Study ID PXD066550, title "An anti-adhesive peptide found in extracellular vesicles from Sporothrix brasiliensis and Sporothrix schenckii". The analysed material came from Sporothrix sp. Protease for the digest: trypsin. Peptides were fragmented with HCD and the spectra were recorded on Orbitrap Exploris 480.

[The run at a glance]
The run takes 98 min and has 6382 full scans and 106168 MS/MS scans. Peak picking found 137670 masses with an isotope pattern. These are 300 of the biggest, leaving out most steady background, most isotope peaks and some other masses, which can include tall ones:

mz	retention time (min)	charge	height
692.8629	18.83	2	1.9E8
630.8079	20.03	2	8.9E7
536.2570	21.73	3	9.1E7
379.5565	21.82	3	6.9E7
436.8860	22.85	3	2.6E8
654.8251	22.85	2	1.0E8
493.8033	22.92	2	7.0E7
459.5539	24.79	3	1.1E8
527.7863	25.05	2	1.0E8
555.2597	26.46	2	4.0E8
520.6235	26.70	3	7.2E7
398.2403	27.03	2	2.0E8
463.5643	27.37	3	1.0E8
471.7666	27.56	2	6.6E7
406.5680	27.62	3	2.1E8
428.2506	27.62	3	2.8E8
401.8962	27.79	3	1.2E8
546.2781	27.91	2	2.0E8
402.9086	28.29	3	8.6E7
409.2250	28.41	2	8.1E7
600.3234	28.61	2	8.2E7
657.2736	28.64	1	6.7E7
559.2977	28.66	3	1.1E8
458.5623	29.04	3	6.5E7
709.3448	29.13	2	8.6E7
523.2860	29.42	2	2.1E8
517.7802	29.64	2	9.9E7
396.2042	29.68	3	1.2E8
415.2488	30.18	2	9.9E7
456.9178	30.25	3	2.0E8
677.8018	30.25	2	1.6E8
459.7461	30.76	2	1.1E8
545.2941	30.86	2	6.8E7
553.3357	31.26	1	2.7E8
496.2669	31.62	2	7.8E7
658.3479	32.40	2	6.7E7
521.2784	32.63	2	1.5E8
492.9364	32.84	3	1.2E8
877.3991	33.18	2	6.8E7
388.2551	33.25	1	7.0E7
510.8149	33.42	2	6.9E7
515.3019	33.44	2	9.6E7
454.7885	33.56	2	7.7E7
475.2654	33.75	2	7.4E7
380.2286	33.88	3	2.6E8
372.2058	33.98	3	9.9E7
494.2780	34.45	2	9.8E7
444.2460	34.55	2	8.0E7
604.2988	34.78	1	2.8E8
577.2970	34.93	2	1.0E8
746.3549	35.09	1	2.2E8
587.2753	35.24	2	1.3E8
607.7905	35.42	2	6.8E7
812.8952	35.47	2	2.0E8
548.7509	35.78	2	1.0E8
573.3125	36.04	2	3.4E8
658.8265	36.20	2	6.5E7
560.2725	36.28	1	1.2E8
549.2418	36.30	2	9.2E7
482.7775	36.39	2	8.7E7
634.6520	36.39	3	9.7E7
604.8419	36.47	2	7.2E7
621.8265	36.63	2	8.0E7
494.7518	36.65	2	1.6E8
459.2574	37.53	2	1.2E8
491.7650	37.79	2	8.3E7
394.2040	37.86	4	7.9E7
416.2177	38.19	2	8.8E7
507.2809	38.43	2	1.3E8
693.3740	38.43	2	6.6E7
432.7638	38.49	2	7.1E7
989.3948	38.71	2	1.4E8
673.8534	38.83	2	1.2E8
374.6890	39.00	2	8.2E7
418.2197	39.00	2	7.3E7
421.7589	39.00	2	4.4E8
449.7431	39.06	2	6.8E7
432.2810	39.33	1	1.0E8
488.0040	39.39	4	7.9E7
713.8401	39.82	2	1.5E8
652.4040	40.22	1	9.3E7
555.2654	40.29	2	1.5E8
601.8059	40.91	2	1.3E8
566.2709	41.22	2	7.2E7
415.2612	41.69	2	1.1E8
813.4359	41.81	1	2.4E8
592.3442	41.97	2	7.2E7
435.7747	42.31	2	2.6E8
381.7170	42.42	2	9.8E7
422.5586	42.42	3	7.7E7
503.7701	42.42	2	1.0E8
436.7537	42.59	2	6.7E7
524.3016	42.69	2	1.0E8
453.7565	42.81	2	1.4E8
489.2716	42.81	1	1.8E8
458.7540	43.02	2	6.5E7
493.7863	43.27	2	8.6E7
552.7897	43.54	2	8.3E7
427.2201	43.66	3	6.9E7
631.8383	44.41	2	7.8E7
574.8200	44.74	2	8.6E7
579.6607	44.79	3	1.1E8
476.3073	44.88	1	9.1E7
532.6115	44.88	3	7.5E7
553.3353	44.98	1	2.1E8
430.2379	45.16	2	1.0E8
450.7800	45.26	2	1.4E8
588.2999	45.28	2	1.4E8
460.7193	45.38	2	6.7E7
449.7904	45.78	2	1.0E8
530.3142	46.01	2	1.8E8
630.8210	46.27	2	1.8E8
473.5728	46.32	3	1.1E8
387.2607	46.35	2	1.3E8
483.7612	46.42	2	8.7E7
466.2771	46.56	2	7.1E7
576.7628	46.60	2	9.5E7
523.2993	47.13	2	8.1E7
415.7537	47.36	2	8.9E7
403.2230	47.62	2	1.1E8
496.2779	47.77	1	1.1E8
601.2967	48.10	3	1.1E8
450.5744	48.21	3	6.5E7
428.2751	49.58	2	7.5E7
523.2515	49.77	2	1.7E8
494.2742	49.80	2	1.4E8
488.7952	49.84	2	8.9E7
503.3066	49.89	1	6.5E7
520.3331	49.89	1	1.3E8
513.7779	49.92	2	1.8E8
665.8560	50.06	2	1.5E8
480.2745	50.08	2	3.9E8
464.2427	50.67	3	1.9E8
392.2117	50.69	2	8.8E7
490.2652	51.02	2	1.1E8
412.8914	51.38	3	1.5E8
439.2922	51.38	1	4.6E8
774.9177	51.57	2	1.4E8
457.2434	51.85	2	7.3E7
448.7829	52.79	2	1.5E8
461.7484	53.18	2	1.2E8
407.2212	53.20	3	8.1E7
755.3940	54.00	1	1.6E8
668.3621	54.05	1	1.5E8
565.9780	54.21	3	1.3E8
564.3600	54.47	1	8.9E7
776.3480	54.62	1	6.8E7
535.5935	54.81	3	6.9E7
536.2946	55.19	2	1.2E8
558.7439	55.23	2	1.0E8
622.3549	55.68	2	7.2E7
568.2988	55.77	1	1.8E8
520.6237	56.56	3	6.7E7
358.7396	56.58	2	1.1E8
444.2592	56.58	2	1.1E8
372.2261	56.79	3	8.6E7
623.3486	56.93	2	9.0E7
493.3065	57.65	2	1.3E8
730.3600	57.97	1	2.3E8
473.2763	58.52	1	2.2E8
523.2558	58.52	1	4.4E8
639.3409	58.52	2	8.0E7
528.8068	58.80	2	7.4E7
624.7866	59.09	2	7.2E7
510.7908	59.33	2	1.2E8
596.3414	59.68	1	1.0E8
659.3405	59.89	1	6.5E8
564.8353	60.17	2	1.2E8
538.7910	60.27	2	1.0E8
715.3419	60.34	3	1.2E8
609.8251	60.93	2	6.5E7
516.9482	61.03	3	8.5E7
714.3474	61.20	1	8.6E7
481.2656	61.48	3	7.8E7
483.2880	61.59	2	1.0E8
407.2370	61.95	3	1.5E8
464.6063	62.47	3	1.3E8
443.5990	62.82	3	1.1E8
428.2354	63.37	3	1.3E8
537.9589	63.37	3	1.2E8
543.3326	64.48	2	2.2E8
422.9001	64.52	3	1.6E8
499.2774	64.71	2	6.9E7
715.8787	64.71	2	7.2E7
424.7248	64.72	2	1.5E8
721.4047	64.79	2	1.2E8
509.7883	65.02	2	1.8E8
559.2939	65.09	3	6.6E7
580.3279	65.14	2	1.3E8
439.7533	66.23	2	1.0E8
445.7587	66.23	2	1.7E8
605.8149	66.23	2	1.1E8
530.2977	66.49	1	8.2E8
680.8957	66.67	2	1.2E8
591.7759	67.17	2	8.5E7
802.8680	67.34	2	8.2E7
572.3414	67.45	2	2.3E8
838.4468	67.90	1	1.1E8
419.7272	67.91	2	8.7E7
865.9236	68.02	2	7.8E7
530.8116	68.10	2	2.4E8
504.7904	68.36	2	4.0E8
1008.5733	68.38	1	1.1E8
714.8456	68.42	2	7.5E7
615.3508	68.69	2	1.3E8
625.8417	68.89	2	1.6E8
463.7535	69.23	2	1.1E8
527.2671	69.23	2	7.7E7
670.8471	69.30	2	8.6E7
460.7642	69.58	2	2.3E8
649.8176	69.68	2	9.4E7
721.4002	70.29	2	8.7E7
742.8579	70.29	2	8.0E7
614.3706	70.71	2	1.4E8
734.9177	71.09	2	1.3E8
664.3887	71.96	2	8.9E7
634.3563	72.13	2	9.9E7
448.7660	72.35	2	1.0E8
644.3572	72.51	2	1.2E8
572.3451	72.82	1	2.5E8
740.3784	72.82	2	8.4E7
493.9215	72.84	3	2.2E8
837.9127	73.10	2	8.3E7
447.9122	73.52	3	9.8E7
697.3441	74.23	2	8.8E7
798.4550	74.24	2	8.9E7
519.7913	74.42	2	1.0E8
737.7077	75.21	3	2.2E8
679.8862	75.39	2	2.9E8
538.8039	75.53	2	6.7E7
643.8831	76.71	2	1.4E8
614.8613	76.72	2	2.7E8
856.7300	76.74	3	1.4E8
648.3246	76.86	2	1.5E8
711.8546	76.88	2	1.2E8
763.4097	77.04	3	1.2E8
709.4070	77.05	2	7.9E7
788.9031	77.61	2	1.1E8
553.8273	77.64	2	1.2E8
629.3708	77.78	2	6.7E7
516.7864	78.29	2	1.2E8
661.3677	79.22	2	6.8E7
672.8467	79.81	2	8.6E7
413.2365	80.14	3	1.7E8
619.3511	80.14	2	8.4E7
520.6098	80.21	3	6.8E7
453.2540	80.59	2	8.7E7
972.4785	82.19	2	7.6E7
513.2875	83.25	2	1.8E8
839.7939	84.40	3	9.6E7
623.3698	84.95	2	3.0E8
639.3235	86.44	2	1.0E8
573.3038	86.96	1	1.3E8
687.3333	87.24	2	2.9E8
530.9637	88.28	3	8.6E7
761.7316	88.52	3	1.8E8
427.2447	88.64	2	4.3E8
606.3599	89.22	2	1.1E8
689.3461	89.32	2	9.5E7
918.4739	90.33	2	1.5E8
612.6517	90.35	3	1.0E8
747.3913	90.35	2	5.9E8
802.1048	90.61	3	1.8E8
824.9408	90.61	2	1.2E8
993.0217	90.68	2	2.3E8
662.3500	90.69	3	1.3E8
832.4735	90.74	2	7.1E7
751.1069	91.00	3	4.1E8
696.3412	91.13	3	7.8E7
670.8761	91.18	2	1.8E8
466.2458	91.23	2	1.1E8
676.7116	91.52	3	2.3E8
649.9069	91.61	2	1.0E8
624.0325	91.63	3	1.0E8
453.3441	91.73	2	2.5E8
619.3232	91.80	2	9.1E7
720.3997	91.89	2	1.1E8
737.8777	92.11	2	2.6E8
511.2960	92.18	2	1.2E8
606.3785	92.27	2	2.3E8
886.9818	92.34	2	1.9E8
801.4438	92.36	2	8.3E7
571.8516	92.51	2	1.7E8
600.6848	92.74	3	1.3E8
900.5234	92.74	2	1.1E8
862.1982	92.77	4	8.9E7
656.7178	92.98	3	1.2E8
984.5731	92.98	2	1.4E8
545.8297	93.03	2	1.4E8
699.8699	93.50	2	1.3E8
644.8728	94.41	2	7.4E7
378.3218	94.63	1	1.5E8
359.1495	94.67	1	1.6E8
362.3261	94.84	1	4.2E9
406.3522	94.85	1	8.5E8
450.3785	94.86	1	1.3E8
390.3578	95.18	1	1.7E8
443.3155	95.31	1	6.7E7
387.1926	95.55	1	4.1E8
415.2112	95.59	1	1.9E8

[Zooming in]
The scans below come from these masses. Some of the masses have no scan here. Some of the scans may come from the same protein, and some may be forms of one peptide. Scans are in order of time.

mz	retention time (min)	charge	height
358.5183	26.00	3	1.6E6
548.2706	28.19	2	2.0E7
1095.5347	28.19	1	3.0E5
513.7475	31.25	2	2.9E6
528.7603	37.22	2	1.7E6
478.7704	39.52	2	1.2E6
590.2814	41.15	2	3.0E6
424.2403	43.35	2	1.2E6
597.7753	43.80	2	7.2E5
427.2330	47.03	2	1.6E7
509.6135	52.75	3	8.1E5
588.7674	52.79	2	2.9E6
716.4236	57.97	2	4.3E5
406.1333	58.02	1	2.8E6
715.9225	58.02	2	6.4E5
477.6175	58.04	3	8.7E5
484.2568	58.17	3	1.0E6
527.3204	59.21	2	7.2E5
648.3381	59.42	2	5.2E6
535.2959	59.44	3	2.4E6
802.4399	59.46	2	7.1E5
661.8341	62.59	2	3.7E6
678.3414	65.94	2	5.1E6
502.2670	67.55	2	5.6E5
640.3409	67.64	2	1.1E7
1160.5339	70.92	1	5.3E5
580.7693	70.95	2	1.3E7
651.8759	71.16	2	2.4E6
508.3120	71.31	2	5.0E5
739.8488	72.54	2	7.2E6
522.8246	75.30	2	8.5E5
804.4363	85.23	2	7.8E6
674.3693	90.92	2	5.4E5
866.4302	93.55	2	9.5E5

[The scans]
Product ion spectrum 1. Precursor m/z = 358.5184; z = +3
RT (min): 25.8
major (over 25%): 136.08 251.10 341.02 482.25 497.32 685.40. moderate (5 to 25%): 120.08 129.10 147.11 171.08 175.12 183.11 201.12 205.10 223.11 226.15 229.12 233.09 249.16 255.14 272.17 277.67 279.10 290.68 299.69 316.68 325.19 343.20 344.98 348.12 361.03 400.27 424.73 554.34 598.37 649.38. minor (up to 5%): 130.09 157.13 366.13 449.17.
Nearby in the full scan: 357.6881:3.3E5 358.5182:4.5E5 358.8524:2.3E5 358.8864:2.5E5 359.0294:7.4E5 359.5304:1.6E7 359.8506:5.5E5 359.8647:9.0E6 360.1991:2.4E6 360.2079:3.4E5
Leading candidate: QHTGINFEK - 55%; KWDDVGTPR - 10%
Peaks accounted for under the best match:
  129.10 y1-H2O
  120.08 imm F
  316.68 y5-H2O^2
  147.11 y1
  130.09 y1-NH3

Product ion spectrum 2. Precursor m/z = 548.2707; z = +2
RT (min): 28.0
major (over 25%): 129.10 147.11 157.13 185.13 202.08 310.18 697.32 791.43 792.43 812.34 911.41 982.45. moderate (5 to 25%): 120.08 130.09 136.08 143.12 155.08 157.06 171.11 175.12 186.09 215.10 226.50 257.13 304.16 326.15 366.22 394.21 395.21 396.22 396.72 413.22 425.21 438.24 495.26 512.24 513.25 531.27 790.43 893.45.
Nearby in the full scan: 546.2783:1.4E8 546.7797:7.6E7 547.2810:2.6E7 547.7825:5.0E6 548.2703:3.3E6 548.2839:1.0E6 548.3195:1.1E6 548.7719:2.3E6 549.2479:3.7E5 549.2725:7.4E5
Leading candidate: LAVDGQSDYK - 99%
Peaks accounted for:
  185.13 b2
  157.13 a2
  812.34 y7
  911.41 y8
  697.32 y6
  310.18 y2
  147.11 y1
  982.45 y9
  129.10 y1-H2O
  512.24 y4
  143.12 internal AV-CO
  425.21 y3
  130.09 y1-NH3
  136.08 imm Y
  171.11 internal AV
  215.10 internal VD
  186.09 internal GQ

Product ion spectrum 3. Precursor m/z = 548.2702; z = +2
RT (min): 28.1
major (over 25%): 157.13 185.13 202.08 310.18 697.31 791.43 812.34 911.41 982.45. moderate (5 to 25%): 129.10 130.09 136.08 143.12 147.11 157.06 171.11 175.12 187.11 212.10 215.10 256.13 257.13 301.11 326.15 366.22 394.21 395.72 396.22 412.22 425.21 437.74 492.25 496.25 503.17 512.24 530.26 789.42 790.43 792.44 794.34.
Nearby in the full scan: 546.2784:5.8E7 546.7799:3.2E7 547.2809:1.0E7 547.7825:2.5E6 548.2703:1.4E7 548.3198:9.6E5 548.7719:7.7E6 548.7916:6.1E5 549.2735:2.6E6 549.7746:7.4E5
The same precursor as scan 2 and at about the same time. Recurring here: that scan's y1, y2, y3, y4, y6, y7, y8 and y9.
Leading candidate: LAVDGQSDYK - 99%
Peaks accounted for:
  185.13 b2
  157.13 a2
  812.34 y7
  911.41 y8
  697.31 y6
  982.45 y9
  310.18 y2
  147.11 y1
  512.24 y4
  129.10 y1-H2O
  143.12 internal AV-CO
  425.21 y3
  130.09 y1-NH3
  794.34 y7-H2O
  215.10 internal VD
  171.11 internal AV
  187.11 internal VD-CO
  136.08 imm Y
  301.11 internal DGQ

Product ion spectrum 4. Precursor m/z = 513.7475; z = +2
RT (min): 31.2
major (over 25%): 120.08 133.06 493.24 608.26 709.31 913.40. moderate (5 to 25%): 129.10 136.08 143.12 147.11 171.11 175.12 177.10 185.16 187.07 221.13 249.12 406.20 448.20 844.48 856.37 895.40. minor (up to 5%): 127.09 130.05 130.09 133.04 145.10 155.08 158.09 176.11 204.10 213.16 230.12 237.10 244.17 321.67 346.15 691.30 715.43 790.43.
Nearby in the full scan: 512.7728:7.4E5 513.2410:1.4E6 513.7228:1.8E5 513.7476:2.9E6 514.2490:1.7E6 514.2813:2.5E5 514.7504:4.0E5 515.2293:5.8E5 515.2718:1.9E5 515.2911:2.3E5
Leading candidate: LGFTDSSSGR - 99%
Peaks accounted for:
  120.08 imm F
  709.31 y7
  913.40 y9
  493.24 y5
  608.26 y6
  171.11 b2
  856.37 y8
  175.12 y1
  221.13 internal FT-CO
  406.20 y4
  143.12 a2
  448.20 y9-H2O^2
  249.12 internal FT
  895.40 y9-H2O
  158.09 y1-NH3
  346.15 y7-H2O^2
  691.30 y7-H2O

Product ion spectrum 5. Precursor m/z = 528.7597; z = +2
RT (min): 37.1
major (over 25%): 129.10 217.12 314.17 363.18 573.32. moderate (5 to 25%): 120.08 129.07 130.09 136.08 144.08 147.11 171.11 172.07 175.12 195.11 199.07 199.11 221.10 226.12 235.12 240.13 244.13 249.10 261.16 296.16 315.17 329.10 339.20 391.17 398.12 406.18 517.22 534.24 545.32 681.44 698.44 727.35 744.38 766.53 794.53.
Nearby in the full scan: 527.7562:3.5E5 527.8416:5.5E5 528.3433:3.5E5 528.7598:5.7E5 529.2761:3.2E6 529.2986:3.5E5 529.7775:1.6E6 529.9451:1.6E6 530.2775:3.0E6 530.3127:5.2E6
Leading candidate: (-17.03)-QHTGINFEK - 90%
Peaks accounted for:
  129.10 y1-H2O
  147.11 y1
  249.10 b2
  221.10 a2
  130.09 y1-NH3
  120.08 imm F

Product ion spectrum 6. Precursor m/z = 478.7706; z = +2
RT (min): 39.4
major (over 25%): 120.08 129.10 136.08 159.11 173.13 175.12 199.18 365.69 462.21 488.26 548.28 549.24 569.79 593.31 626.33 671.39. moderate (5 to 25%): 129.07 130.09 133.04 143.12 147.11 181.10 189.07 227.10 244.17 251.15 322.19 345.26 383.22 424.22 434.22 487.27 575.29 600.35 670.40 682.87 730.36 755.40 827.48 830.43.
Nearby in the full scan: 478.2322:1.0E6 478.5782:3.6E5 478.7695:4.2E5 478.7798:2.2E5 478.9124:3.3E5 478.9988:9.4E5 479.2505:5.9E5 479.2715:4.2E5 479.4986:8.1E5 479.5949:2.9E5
Leading candidate: LLHGDVFR - 95%
Peaks accounted for:
  175.12 y1
  365.69 y6^2
  120.08 imm F
  593.31 y5
  199.18 a2
  730.36 y6
  575.29 y5-H2O
  322.19 y2

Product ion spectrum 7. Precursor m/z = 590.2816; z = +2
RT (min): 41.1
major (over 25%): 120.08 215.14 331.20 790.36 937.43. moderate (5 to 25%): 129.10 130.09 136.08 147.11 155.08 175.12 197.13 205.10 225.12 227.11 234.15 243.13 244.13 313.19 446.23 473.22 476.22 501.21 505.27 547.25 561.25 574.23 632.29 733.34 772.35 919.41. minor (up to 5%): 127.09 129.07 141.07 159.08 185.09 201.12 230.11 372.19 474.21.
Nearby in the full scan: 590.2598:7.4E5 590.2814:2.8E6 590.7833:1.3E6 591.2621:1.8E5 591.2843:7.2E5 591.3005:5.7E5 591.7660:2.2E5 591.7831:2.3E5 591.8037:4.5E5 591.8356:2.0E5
Leading candidate: ELFGTADDPSK - 99%
Peaks accounted for:
  120.08 imm F
  215.14 a2
  331.20 y3
  790.36 y8
  937.43 y9
  243.13 b2
  632.29 y6
  129.10 y1-H2O
  733.34 y7
  147.11 y1
  446.23 y4
  772.35 y8-H2O
  561.25 y5
  234.15 y2
  225.12 b2-H2O
  130.09 y1-NH3
  313.19 y3-H2O
  919.41 y9-H2O
  205.10 internal FG
  372.19 b3-H2O
  230.11 internal GTA
  185.09 internal PS
  141.07 internal GT-H2O
  159.08 internal GT

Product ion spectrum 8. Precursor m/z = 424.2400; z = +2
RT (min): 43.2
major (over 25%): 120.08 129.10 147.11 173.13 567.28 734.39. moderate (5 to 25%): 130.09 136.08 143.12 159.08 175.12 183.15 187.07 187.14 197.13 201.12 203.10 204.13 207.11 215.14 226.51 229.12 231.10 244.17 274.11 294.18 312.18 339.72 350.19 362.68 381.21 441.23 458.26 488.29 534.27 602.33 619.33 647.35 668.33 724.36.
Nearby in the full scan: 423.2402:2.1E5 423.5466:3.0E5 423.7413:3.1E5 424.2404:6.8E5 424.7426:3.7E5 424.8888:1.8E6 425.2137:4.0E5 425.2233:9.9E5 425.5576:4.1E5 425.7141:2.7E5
Leading candidate: ISLC(+57.02)NIK - 95%
Peaks accounted for:
  129.10 y1-H2O
  147.11 y1
  734.39 y6
  173.13 a2
  130.09 y1-NH3
  201.12 b2
  534.27 y4
  647.35 y5

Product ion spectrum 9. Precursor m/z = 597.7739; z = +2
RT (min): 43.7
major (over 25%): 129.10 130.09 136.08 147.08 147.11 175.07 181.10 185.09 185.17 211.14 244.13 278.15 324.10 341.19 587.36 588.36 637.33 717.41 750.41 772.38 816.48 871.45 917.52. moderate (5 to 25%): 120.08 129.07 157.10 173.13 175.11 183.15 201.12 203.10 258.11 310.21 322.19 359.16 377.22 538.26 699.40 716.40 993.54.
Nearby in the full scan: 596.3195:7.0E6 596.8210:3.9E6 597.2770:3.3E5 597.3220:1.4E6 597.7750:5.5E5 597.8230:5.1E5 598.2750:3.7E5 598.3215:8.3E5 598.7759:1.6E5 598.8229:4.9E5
Leading candidate: YC(+57.02)VSC(+57.02)AIHGK - 80%
Peaks accounted for:
  136.08 imm Y
  129.10 y1-H2O
  772.38 y7
  871.45 y8
  341.19 y3
  147.11 y1
  324.10 b2
  130.09 y1-NH3
  322.19 internal AIH

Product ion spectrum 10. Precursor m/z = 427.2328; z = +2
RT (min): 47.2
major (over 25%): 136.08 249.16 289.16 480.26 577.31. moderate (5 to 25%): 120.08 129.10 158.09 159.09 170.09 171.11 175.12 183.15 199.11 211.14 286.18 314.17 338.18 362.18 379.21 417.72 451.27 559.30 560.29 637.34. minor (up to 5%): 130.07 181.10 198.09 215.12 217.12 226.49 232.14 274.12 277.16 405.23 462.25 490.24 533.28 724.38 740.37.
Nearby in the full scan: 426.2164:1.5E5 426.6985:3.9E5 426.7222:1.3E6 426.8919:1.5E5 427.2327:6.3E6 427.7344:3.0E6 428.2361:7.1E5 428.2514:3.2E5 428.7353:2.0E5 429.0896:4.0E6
Leading candidate: LYPTFGR - 95%
Peaks accounted for:
  577.31 y5
  136.08 imm Y
  249.16 a2
  480.26 y4
  289.16 y5^2
  379.21 y3
  175.12 y1
  171.11 internal PT-CO
  559.30 y5-H2O
  199.11 internal PT
  120.08 imm F
  158.09 y1-NH3
  362.18 y3-NH3
  232.14 y2
  277.16 b2
  740.37 y6
  181.10 internal PT-H2O
  215.12 y2-NH3
  462.25 y4-H2O

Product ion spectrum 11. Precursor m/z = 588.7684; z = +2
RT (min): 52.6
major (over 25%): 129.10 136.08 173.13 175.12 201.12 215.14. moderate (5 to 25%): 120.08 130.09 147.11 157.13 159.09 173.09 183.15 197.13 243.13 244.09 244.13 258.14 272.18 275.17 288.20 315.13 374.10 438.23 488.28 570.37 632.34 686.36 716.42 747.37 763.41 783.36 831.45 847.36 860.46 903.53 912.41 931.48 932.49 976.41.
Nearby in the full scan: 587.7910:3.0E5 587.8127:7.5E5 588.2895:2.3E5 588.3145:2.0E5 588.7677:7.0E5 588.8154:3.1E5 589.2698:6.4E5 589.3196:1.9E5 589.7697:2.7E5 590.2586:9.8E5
Leading candidate: SLEDM(+15.99)FYQK - 99%
Peaks accounted for:
  173.13 a2
  136.08 imm Y
  129.10 y1-H2O
  215.14 internal LE-CO
  201.12 b2
  120.08 imm F
  147.11 y1
  912.41 y7-CH4SO
  976.41 y7
  130.09 y1-NH3
  258.14 y2-NH3
  438.23 y3
  847.36 y6
  243.13 internal LE
  275.17 y2

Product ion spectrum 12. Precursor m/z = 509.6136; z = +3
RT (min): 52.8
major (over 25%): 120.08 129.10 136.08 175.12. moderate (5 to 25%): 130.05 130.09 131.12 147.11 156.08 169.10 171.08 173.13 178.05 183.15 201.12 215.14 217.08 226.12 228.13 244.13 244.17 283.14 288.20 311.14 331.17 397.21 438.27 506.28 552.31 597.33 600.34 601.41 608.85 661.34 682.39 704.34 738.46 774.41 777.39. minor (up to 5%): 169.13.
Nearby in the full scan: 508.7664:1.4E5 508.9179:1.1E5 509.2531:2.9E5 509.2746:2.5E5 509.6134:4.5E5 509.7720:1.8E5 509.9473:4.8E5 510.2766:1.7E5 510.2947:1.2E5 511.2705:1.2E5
Leading candidate: YFLNNHHTIVLR - 99%
Peaks accounted for:
  136.08 imm Y
  120.08 imm F
  175.12 y1
  283.14 a2
  738.46 y6
  608.85 y10^2
  601.41 y5
  288.20 y2
  682.39 y11^2
  552.31 y9^2
  215.14 internal TI
  600.34 y10-NH3^2
  228.13 internal LN
  438.27 y7^2
  311.14 b2

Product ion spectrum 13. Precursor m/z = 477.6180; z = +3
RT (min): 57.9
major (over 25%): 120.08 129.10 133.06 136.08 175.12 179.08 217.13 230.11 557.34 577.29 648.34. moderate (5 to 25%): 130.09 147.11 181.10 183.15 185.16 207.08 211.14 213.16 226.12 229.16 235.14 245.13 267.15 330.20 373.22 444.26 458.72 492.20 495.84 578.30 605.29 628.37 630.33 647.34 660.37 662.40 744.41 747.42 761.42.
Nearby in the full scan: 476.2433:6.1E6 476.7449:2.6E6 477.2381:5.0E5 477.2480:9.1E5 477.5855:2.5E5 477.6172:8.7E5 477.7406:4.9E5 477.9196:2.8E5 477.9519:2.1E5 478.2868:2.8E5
Leading candidate: KAYPTSLILAPTR - 99%
Peaks accounted for:
  136.08 imm Y
  557.34 y5
  648.34 b6
  175.12 y1
  373.22 y3
  444.26 y4
  761.42 b7
  630.33 b6-H2O

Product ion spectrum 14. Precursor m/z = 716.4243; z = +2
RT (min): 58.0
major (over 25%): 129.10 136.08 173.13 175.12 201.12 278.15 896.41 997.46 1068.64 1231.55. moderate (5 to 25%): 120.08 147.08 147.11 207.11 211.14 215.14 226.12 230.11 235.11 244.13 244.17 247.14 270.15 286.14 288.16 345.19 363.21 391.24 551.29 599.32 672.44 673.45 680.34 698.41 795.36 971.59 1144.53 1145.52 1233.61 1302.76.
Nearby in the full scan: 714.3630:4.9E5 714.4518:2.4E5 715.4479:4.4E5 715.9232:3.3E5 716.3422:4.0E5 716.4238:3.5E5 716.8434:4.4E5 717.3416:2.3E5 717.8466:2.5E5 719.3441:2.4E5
Leading candidate: KAYPTSLILAPTR picked at isotope +1 - 80%
Peaks accounted for:
  1068.64 y10
  175.12 y1
  136.08 imm Y
  363.21 b3
  345.19 b3-H2O
  1302.76 y12
  971.59 y9

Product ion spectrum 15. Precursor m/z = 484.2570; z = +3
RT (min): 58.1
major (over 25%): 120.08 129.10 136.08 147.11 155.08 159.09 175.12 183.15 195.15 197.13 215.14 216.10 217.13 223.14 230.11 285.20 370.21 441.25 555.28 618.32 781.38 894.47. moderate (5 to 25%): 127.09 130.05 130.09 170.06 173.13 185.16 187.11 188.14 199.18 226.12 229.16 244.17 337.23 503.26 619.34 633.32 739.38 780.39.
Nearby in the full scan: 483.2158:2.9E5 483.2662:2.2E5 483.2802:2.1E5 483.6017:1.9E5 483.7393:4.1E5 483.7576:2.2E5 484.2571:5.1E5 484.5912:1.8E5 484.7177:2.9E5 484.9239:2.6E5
Leading candidate: ELVSQIYDEARK - 90%
Peaks accounted for:
  781.38 y6
  136.08 imm Y
  129.10 y1-H2O
  147.11 y1
  618.32 y5
  215.14 a2
  894.47 y7
  555.28 y9^2
  130.09 y1-NH3

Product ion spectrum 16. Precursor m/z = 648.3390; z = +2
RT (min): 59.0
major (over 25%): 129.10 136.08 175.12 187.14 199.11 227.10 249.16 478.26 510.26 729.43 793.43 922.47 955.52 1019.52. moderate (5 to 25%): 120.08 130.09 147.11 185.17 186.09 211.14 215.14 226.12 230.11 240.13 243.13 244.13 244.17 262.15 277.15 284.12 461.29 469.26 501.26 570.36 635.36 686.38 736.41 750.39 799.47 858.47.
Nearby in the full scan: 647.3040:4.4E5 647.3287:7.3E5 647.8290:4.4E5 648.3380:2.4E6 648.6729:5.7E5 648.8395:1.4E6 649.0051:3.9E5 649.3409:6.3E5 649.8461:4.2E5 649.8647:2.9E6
Leading candidate: LYPEGTLM(+15.99)LSR - 99%
Peaks accounted for:
  510.26 y9^2
  136.08 imm Y
  249.16 a2
  955.52 y9-CH4SO
  793.43 y7
  199.11 internal PE-CO
  187.14 internal TL-CO
  1019.52 y9
  227.10 internal PE
  729.43 y7-CH4SO
  922.47 y8
  478.26 y9-CH4SO^2
  175.12 y1
  858.47 y8-CH4SO
  215.14 internal TL
  501.26 y9-H2O^2
  284.12 internal PEG
  277.15 b2
  262.15 y2
  736.41 y6
  635.36 y5

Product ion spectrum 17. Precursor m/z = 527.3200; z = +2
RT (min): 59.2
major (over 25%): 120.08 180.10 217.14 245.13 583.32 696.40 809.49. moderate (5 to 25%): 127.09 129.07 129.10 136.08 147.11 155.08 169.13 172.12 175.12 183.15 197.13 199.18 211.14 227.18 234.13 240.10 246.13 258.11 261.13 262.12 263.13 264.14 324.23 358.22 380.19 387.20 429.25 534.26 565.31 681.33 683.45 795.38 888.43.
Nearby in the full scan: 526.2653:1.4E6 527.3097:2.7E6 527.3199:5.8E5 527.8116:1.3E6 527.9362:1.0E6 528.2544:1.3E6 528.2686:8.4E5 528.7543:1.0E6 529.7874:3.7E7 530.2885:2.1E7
Leading candidate: EQIPLLVNK - 90%
Peaks accounted for:
  683.45 y6
  129.10 y1-H2O
  258.11 b2
  240.10 b2-H2O
  147.11 y1

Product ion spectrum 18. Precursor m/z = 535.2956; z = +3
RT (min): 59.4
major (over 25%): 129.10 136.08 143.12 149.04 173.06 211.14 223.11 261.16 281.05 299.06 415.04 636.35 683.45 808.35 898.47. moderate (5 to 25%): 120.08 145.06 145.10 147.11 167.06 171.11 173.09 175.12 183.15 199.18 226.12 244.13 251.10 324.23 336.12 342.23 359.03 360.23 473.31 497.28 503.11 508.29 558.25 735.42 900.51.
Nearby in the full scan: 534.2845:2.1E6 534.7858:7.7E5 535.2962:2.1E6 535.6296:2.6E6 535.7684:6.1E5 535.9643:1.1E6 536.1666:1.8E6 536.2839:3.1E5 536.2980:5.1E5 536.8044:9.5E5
Against scan 17, this peptide measures about 550.24 Da heavier. The peaks in common include that scan's y1 and y6. Shifted by that mass: that scan's b2 to 808.35 (b7 here).
Leading candidate: SYGDKEQIPLLVNK - 99%
Peaks accounted for:
  223.11 a2
  136.08 imm Y
  129.10 y1-H2O
  683.45 y6
  261.16 y2
  808.35 b7
  324.23 internal IPL
  342.23 y6^2
  147.11 y1
  473.31 y4
  336.12 internal YGD
  360.23 y3
  244.13 y2-NH3
  251.10 b2

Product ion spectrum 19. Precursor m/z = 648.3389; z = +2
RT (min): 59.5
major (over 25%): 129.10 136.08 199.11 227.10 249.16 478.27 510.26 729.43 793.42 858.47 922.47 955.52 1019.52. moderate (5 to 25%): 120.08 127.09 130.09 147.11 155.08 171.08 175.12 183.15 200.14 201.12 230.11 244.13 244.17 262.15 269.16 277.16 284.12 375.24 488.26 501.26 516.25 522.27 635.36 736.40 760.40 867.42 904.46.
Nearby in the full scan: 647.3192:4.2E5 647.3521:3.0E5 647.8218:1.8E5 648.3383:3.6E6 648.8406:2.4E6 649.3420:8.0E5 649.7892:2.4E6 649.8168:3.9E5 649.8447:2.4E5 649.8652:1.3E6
Same precursor as scan 16. Recurring here: that scan's y1, y2, y5, y6, y7, y8, y9 and y9^2.
Leading candidate: LYPEGTLM(+15.99)LSR - 99%
Peaks accounted for:
  136.08 imm Y
  510.26 y9^2
  793.42 y7
  249.16 a2
  955.52 y9-CH4SO
  199.11 internal PE-CO
  1019.52 y9
  922.47 y8
  227.10 internal PE
  729.43 y7-CH4SO
  478.27 y9-CH4SO^2
  858.47 y8-CH4SO
  175.12 y1
  501.26 y9-H2O^2
  284.12 internal PEG
  277.16 b2
  635.36 y5
  522.27 y4
  736.40 y6
  375.24 y3
  262.15 y2
  904.46 y8-H2O
  201.12 internal LS

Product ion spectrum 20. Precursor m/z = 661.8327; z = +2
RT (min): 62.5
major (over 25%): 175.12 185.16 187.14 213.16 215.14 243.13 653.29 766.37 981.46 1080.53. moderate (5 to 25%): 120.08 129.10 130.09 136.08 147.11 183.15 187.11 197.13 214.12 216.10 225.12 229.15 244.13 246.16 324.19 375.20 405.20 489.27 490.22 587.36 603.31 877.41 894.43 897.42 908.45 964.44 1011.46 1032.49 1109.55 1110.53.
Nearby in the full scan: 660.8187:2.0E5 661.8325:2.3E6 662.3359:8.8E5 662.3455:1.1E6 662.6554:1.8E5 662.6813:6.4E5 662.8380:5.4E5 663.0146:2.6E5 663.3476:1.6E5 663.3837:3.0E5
Compared with scan 15, the neutral mass is about 128.10 Da lighter. Moved by the same mass: that scan's y5 to 490.22 (y4 here), y6 to 653.29 (y5 here), y7 to 766.37 (y6 here).
Leading candidate: ELVSQIYDEAR - 99%
Peaks accounted for:
  215.14 a2
  981.46 y8
  243.13 b2
  766.37 y6
  653.29 y5
  185.16 internal LV-CO
  1080.53 y9
  213.16 internal LV
  175.12 y1
  375.20 y3
  246.16 y2
  216.10 internal SQ
  894.43 y7
  136.08 imm Y
  225.12 b2-H2O
  877.41 y7-NH3
  490.22 y4
  187.11 internal VS
  324.19 b3-H2O
  964.44 y8-NH3

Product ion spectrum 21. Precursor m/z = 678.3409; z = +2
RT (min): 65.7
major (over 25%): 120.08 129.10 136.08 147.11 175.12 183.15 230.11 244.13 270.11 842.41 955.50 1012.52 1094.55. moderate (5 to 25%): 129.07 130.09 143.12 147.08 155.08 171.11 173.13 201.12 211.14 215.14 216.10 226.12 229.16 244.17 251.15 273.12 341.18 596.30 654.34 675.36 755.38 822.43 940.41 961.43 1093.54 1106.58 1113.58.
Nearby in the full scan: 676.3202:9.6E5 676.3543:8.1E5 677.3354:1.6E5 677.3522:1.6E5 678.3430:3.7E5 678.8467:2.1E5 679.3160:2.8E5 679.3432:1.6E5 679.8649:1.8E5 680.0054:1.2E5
Leading candidate: AGNTGISTAFFNR - 99%
Peaks accounted for:
  842.41 y7
  120.08 imm F
  175.12 y1
  1012.52 y9
  955.50 y8
  755.38 y6
  1113.58 y10
  129.07 b2
  654.34 y5
  273.12 internal GNT

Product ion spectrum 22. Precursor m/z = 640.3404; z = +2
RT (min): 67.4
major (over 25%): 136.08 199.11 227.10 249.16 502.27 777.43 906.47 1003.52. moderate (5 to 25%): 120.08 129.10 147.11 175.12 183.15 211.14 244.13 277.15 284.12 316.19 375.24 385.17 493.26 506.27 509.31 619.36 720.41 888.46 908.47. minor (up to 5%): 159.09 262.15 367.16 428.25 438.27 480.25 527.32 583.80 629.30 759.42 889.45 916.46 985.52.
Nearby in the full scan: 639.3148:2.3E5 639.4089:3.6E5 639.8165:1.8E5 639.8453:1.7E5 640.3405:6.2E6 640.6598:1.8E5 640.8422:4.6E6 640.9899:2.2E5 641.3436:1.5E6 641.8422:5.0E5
Compared with scan 19, the neutral mass is about 16.00 Da lighter. The peaks in common include that scan's b2, y1, y2 and y3. Moved by the same mass: that scan's y4 to 506.27, y5 to 619.36, y6 to 720.41, y7 to 777.43, y8 to 906.47.
Leading candidate: LYPEGTLMLSR - 99%
Peaks accounted for:
  1003.52 y9
  777.43 y7
  502.27 y9^2
  136.08 imm Y
  906.47 y8
  249.16 a2
  199.11 internal PE-CO
  227.10 internal PE
  506.27 y4
  493.26 y9-H2O^2
  619.36 y5
  175.12 y1
  284.12 internal PEG
  720.41 y6
  277.15 b2
  375.24 y3
  888.46 y8-H2O
  385.17 internal PEGT
  262.15 y2
  985.52 y9-H2O
  759.42 y7-H2O
  889.45 y8-NH3
  583.80 y10^2
  629.30 internal PEGTLM

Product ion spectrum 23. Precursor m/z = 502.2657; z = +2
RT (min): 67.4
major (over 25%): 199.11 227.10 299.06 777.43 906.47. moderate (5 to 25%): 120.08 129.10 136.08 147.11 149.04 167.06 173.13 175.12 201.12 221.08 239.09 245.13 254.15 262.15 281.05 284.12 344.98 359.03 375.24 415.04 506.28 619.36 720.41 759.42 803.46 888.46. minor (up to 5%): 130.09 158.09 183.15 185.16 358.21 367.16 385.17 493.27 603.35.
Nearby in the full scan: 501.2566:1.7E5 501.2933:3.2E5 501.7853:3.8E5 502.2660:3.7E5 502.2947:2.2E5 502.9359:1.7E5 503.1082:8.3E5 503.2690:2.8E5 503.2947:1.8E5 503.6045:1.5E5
Relative to scan 22, this peptide measures about 276.15 Da lighter. Recurring here: that scan's y1, y2, y3, y4, y5, y6, y7 and y8.
Leading candidate: PEGTLMLSR - 99%
Peaks accounted for:
  777.43 y7
  906.47 y8
  199.11 a2
  227.10 b2
  175.12 y1
  619.36 y5
  506.28 y4
  888.46 y8-H2O
  173.13 internal LS-CO
  720.41 y6
  284.12 b3
  375.24 y3
  759.42 y7-H2O
  245.13 y2-NH3
  262.15 y2
  201.12 internal LS
  358.21 y3-NH3
  493.27 prec-H2O^2
  158.09 y1-NH3
  367.16 b4-H2O
  385.17 b4

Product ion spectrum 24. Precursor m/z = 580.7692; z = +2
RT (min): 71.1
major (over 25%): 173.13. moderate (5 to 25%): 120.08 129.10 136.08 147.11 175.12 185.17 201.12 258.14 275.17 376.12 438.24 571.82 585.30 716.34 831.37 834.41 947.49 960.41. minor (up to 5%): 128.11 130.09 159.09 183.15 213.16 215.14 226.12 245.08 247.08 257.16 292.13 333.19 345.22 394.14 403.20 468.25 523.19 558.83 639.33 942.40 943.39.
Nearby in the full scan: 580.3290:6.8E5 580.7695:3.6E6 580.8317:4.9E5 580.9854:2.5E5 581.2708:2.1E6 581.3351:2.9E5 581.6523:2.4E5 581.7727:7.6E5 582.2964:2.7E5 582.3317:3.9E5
Relative to scan 11, the neutral mass is about 16.00 Da lighter. The peaks in common include scan 11's b2, y1, y2 and y3. Shifted by that mass: that scan's y6 to 831.37, y7 to 960.41.
Leading candidate: SLEDMFYQK - 99%
Peaks accounted for:
  173.13 a2
  201.12 b2
  120.08 imm F
  960.41 y7
  136.08 imm Y
  438.24 y3
  831.37 y6
  129.10 y1-H2O
  258.14 y2-NH3
  147.11 y1
  275.17 y2
  585.30 y4
  376.12 internal EDM
  716.34 y5
  257.16 y2-H2O
  394.14 internal DMF
  292.13 internal YQ
  130.09 y1-NH3
  942.40 y7-H2O
  245.08 internal ED
  247.08 internal DM
  943.39 y7-NH3
  523.19 internal EDMF

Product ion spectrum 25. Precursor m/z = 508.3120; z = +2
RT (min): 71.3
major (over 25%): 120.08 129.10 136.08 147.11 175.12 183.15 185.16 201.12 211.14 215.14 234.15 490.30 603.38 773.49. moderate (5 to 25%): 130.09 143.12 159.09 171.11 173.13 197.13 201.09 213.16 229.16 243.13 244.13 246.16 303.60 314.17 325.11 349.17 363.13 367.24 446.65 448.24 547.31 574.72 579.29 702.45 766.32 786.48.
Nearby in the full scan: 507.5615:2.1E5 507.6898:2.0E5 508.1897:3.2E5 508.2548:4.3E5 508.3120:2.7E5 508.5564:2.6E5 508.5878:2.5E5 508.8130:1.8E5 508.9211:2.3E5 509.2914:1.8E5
Leading candidate: ELAIVTLTR - 50%
Peaks accounted for:
  215.14 a2
  175.12 y1
  773.49 y7
  490.30 y4
  243.13 b2
  702.45 y6
  314.17 b3

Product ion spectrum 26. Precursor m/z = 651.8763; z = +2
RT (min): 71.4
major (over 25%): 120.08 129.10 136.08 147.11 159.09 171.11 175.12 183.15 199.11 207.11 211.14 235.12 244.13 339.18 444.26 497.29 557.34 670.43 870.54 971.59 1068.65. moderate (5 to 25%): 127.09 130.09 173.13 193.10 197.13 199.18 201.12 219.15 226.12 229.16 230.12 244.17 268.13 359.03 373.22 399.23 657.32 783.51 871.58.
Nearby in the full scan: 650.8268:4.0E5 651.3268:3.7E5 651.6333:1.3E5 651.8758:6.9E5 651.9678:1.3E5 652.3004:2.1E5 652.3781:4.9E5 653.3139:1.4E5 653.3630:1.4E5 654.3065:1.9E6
Compared with scan 13, the neutral mass is about 128.09 Da lighter. Recurring here: scan 13's y1, y3, y4 and y5.
Leading candidate: AYPTSLILAPTR - 99%
Peaks accounted for:
  136.08 imm Y
  557.34 y5
  1068.65 y10
  870.54 y8
  670.43 y6
  207.11 a2
  971.59 y9
  444.26 y4
  175.12 y1
  783.51 y7
  373.22 y3
  399.23 internal PTSL

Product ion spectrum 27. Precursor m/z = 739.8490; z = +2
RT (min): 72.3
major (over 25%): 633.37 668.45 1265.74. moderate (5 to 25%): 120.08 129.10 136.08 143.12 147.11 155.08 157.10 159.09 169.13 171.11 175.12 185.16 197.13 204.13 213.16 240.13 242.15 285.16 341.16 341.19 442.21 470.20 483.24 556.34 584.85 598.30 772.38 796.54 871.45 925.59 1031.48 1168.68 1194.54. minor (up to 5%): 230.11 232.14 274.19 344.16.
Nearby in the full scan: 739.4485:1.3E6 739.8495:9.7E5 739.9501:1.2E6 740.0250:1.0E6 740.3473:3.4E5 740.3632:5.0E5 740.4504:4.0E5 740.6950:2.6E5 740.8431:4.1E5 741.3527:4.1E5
Leading candidate: (+43.01)-LQYC(+57.02)VSC(+57.02)AIHGK - 90%
Peaks accounted for:
  129.10 a1
  772.38 y7
  1031.48 y9
  1194.54 y10
  285.16 b2
  341.19 y3
  136.08 imm Y
  871.45 y8
  157.10 b1
  204.13 y2
  147.11 y1

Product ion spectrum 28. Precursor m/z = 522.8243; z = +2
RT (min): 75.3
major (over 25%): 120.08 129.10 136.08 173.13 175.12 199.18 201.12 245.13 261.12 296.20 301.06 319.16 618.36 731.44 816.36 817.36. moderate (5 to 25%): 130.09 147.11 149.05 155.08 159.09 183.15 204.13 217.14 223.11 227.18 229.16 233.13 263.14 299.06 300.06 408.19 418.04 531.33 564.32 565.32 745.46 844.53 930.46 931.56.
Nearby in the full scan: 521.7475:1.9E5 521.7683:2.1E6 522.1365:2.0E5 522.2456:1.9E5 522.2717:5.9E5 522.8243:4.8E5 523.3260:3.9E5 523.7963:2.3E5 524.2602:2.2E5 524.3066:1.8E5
Leading candidate: LSILSGVISR - 99%
Peaks accounted for:
  618.36 y6
  731.44 y7
  175.12 y1
  201.12 b2
  296.20 b3-H2O
  173.13 a2
  245.13 y2-NH3
  531.33 y5
  844.53 y8
  931.56 y9

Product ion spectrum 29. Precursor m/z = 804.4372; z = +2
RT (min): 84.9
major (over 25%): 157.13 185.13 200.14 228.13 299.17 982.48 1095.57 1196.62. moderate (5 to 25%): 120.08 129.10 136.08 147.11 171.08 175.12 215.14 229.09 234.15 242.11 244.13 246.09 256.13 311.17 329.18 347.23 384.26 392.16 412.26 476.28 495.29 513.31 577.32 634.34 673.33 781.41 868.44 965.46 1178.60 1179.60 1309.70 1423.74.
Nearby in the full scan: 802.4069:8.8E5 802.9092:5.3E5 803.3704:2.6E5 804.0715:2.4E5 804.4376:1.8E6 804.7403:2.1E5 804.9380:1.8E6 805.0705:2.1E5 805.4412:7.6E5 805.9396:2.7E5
Leading candidate: AINITINSFGTELSK - 99%
Peaks accounted for:
  299.17 b3
  157.13 a2
  1196.62 y11
  982.48 y9
  185.13 b2
  200.14 internal IN-CO
  228.13 internal IN
  1095.57 y10
  634.34 y6
  868.44 y8
  215.14 internal IT
  129.10 y1-H2O
  311.17 internal NIT-H2O
  120.08 imm F
  781.41 y7
  234.15 y2
  147.11 y1
  329.18 internal NIT
  495.29 b5-H2O
  513.31 b5
  384.26 a4
  1309.70 y12
  412.26 b4
  1423.74 y13
  1179.60 y11-NH3
  965.46 y9-NH3
  347.23 y3
  476.28 y4
  1178.60 y11-H2O
  577.32 y5

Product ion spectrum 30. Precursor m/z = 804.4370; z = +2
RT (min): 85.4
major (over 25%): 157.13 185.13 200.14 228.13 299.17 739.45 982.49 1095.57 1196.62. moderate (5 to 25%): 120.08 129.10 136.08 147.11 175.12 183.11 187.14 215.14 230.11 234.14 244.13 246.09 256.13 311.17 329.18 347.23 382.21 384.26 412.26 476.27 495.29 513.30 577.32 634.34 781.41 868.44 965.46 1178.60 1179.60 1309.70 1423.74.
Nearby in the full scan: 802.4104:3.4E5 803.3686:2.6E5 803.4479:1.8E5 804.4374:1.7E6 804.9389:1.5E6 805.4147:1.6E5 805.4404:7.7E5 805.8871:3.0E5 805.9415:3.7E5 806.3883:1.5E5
The same precursor as scan 29. Shared peaks include that scan's y6, y7, y8, y9, y10, y11, y12 and y13.
Leading candidate: AINITINSFGTELSK - 99%
Peaks accounted for:
  299.17 b3
  1196.62 y11
  157.13 a2
  982.49 y9
  200.14 internal IN-CO
  185.13 b2
  1095.57 y10
  228.13 internal IN
  634.34 y6
  868.44 y8
  120.08 imm F
  215.14 internal IT
  129.10 y1-H2O
  781.41 y7
  311.17 internal NIT-H2O
  234.14 y2
  147.11 y1
  1309.70 y12
  384.26 a4
  495.29 b5-H2O
  329.18 internal NIT
  1179.60 y11-NH3
  347.23 y3
  1423.74 y13
  965.46 y9-NH3
  412.26 b4
  476.27 y4
  187.14 internal IT-CO
  513.30 b5
  577.32 y5
  1178.60 y11-H2O

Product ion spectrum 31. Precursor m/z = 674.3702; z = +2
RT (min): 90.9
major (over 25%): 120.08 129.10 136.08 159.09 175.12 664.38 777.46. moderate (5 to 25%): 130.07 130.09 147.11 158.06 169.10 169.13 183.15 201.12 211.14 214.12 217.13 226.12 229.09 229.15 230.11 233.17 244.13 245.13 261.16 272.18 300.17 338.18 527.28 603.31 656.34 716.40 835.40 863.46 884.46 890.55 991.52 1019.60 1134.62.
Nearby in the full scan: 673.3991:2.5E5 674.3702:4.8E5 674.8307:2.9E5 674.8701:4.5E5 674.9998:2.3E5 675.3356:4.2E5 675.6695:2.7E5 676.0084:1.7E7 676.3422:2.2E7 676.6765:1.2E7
Leading candidate: VNDELITQFIR - 50%; VNDELLTQFIR - 50%
Peaks accounted for under the best match:
  120.08 imm F
  777.46 y6
  175.12 y1
  664.38 y5
  1134.62 y9
  890.55 y7
  214.12 b2
  1019.60 y8

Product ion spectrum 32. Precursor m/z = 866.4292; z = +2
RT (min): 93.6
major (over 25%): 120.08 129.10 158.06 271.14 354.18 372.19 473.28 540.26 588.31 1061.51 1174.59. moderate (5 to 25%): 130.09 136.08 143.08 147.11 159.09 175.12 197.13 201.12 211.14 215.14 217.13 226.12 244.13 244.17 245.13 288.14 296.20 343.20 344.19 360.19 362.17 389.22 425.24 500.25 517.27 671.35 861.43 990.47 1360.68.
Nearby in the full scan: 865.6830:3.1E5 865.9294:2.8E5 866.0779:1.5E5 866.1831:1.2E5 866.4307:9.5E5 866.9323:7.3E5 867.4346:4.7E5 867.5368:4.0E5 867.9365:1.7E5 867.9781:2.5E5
Leading candidate: (+43.01)-NITWIAEC(+57.02)IAQNQK - 90%
Peaks accounted for:
  354.18 b3-H2O
  540.26 b4-H2O
  1061.51 y9
  372.19 b3
  158.06 b1
  271.14 b2
  1174.59 y10
  129.10 y1-H2O
  588.31 y5
  159.09 imm W
  147.11 y1
  389.22 y3
  990.47 y8
  517.27 y4
  197.13 internal IT-H2O
  500.25 y4-NH3
  861.43 y7
  215.14 internal IT
  288.14 internal TW
  671.35 b5
  1360.68 y11
  130.09 y1-NH3
  344.19 a3

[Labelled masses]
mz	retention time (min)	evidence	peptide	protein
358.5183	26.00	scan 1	QHTGINFEK (uncertain)	DED1, if the peptide is right
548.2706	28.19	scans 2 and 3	LAVDGQSDYK	VMA6
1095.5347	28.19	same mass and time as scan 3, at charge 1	LAVDGQSDYK	VMA6
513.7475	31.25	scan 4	LGFTDSSSGR	Transmembrane 9 superfamily member (A0ABP0BFY7)
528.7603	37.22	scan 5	(-17.03)-QHTGINFEK	DED1
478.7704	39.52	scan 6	LLHGDVFR	Transmembrane 9 superfamily member (A0ABP0BFY7)
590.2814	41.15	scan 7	ELFGTADDPSK	DED1
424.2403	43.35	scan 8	ISLC(+57.02)NIK	DED1
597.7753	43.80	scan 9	YC(+57.02)VSC(+57.02)AIHGK (uncertain)	RPS26A, if the peptide is right
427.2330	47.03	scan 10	LYPTFGR	VMA6
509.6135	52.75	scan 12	YFLNNHHTIVLR	Transmembrane 9 superfamily member (A0ABP0BFY7)
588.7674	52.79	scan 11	SLEDM(+15.99)FYQK	VMA6
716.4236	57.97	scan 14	KAYPTSLILAPTR picked at isotope +1 (uncertain)	DED1, if the peptide is right
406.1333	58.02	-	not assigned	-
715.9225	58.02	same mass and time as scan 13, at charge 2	KAYPTSLILAPTR	DED1
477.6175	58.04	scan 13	KAYPTSLILAPTR	DED1
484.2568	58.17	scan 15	ELVSQIYDEARK	DED1
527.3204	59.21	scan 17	EQIPLLVNK	Transmembrane 9 superfamily member (A0ABP0BFY7)
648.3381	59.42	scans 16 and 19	LYPEGTLM(+15.99)LSR	VMA6
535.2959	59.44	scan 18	SYGDKEQIPLLVNK	Transmembrane 9 superfamily member (A0ABP0BFY7)
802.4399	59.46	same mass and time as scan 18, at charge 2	SYGDKEQIPLLVNK	Transmembrane 9 superfamily member (A0ABP0BFY7)
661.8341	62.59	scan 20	ELVSQIYDEAR	DED1
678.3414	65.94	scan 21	AGNTGISTAFFNR	DED1
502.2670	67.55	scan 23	PEGTLMLSR	VMA6
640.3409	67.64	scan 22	LYPEGTLMLSR	VMA6
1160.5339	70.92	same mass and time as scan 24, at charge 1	SLEDMFYQK	VMA6
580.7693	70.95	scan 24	SLEDMFYQK	VMA6
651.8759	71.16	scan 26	AYPTSLILAPTR	DED1
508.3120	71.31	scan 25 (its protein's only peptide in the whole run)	ELAIVTLTR (only a guess)	Pre-rRNA-processing protein RIX1 (A0ABP0DM76), if the peptide is right (rests on one peptide)
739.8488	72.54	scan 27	(+43.01)-LQYC(+57.02)VSC(+57.02)AIHGK	RPS26A
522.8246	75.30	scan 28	LSILSGVISR	Pro-apoptotic serine protease NMA111 (A0ABP0B915)
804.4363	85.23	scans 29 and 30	AINITINSFGTELSK	VMA6
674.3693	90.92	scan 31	VNDELITQFIR (I or L uncertain)	Pro-apoptotic serine protease NMA111 (A0ABP0B915)
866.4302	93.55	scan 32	(+43.01)-NITWIAEC(+57.02)IAQNQK	VMA6

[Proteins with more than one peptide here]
- Scans 2, 3, 10, 11, 16, 19, 22, 23, 24, 29, 30 and 32: 7 peptides of V-type proton ATPase subunit (VMA6, A0ABP0AMY8, Sporothrix eucalyptigena). These scans cover residues 220-234, 240-257, 266-275, 304-312 and 343-356 of its 366 residues.
- Scans 4, 6, 12, 17 and 18: 5 peptides of Transmembrane 9 superfamily member (SEUCBS140593_003534, A0ABP0BFY7, Sporothrix eucalyptigena). These scans cover residues 39-52, 171-180, 183-194 and 433-440 of its 749 residues.
- Scans 5, 7, 8, 13, 15, 20, 21 and 26: 8 peptides of ATP-dependent RNA helicase DED1 (DED1, A0ABP0BGV8, Sporothrix eucalyptigena). These scans cover residues 158-177, 279-303, 351-357 and 549-561 of its 685 residues. Scans 1 and 14 may belong here too.
- Scans 28 and 31: 2 peptides of Pro-apoptotic serine protease NMA111 (SEUCBS140593_002638, A0ABP0B915, Sporothrix eucalyptigena). These scans cover residues 270-279 and 422-432 of its 1104 residues.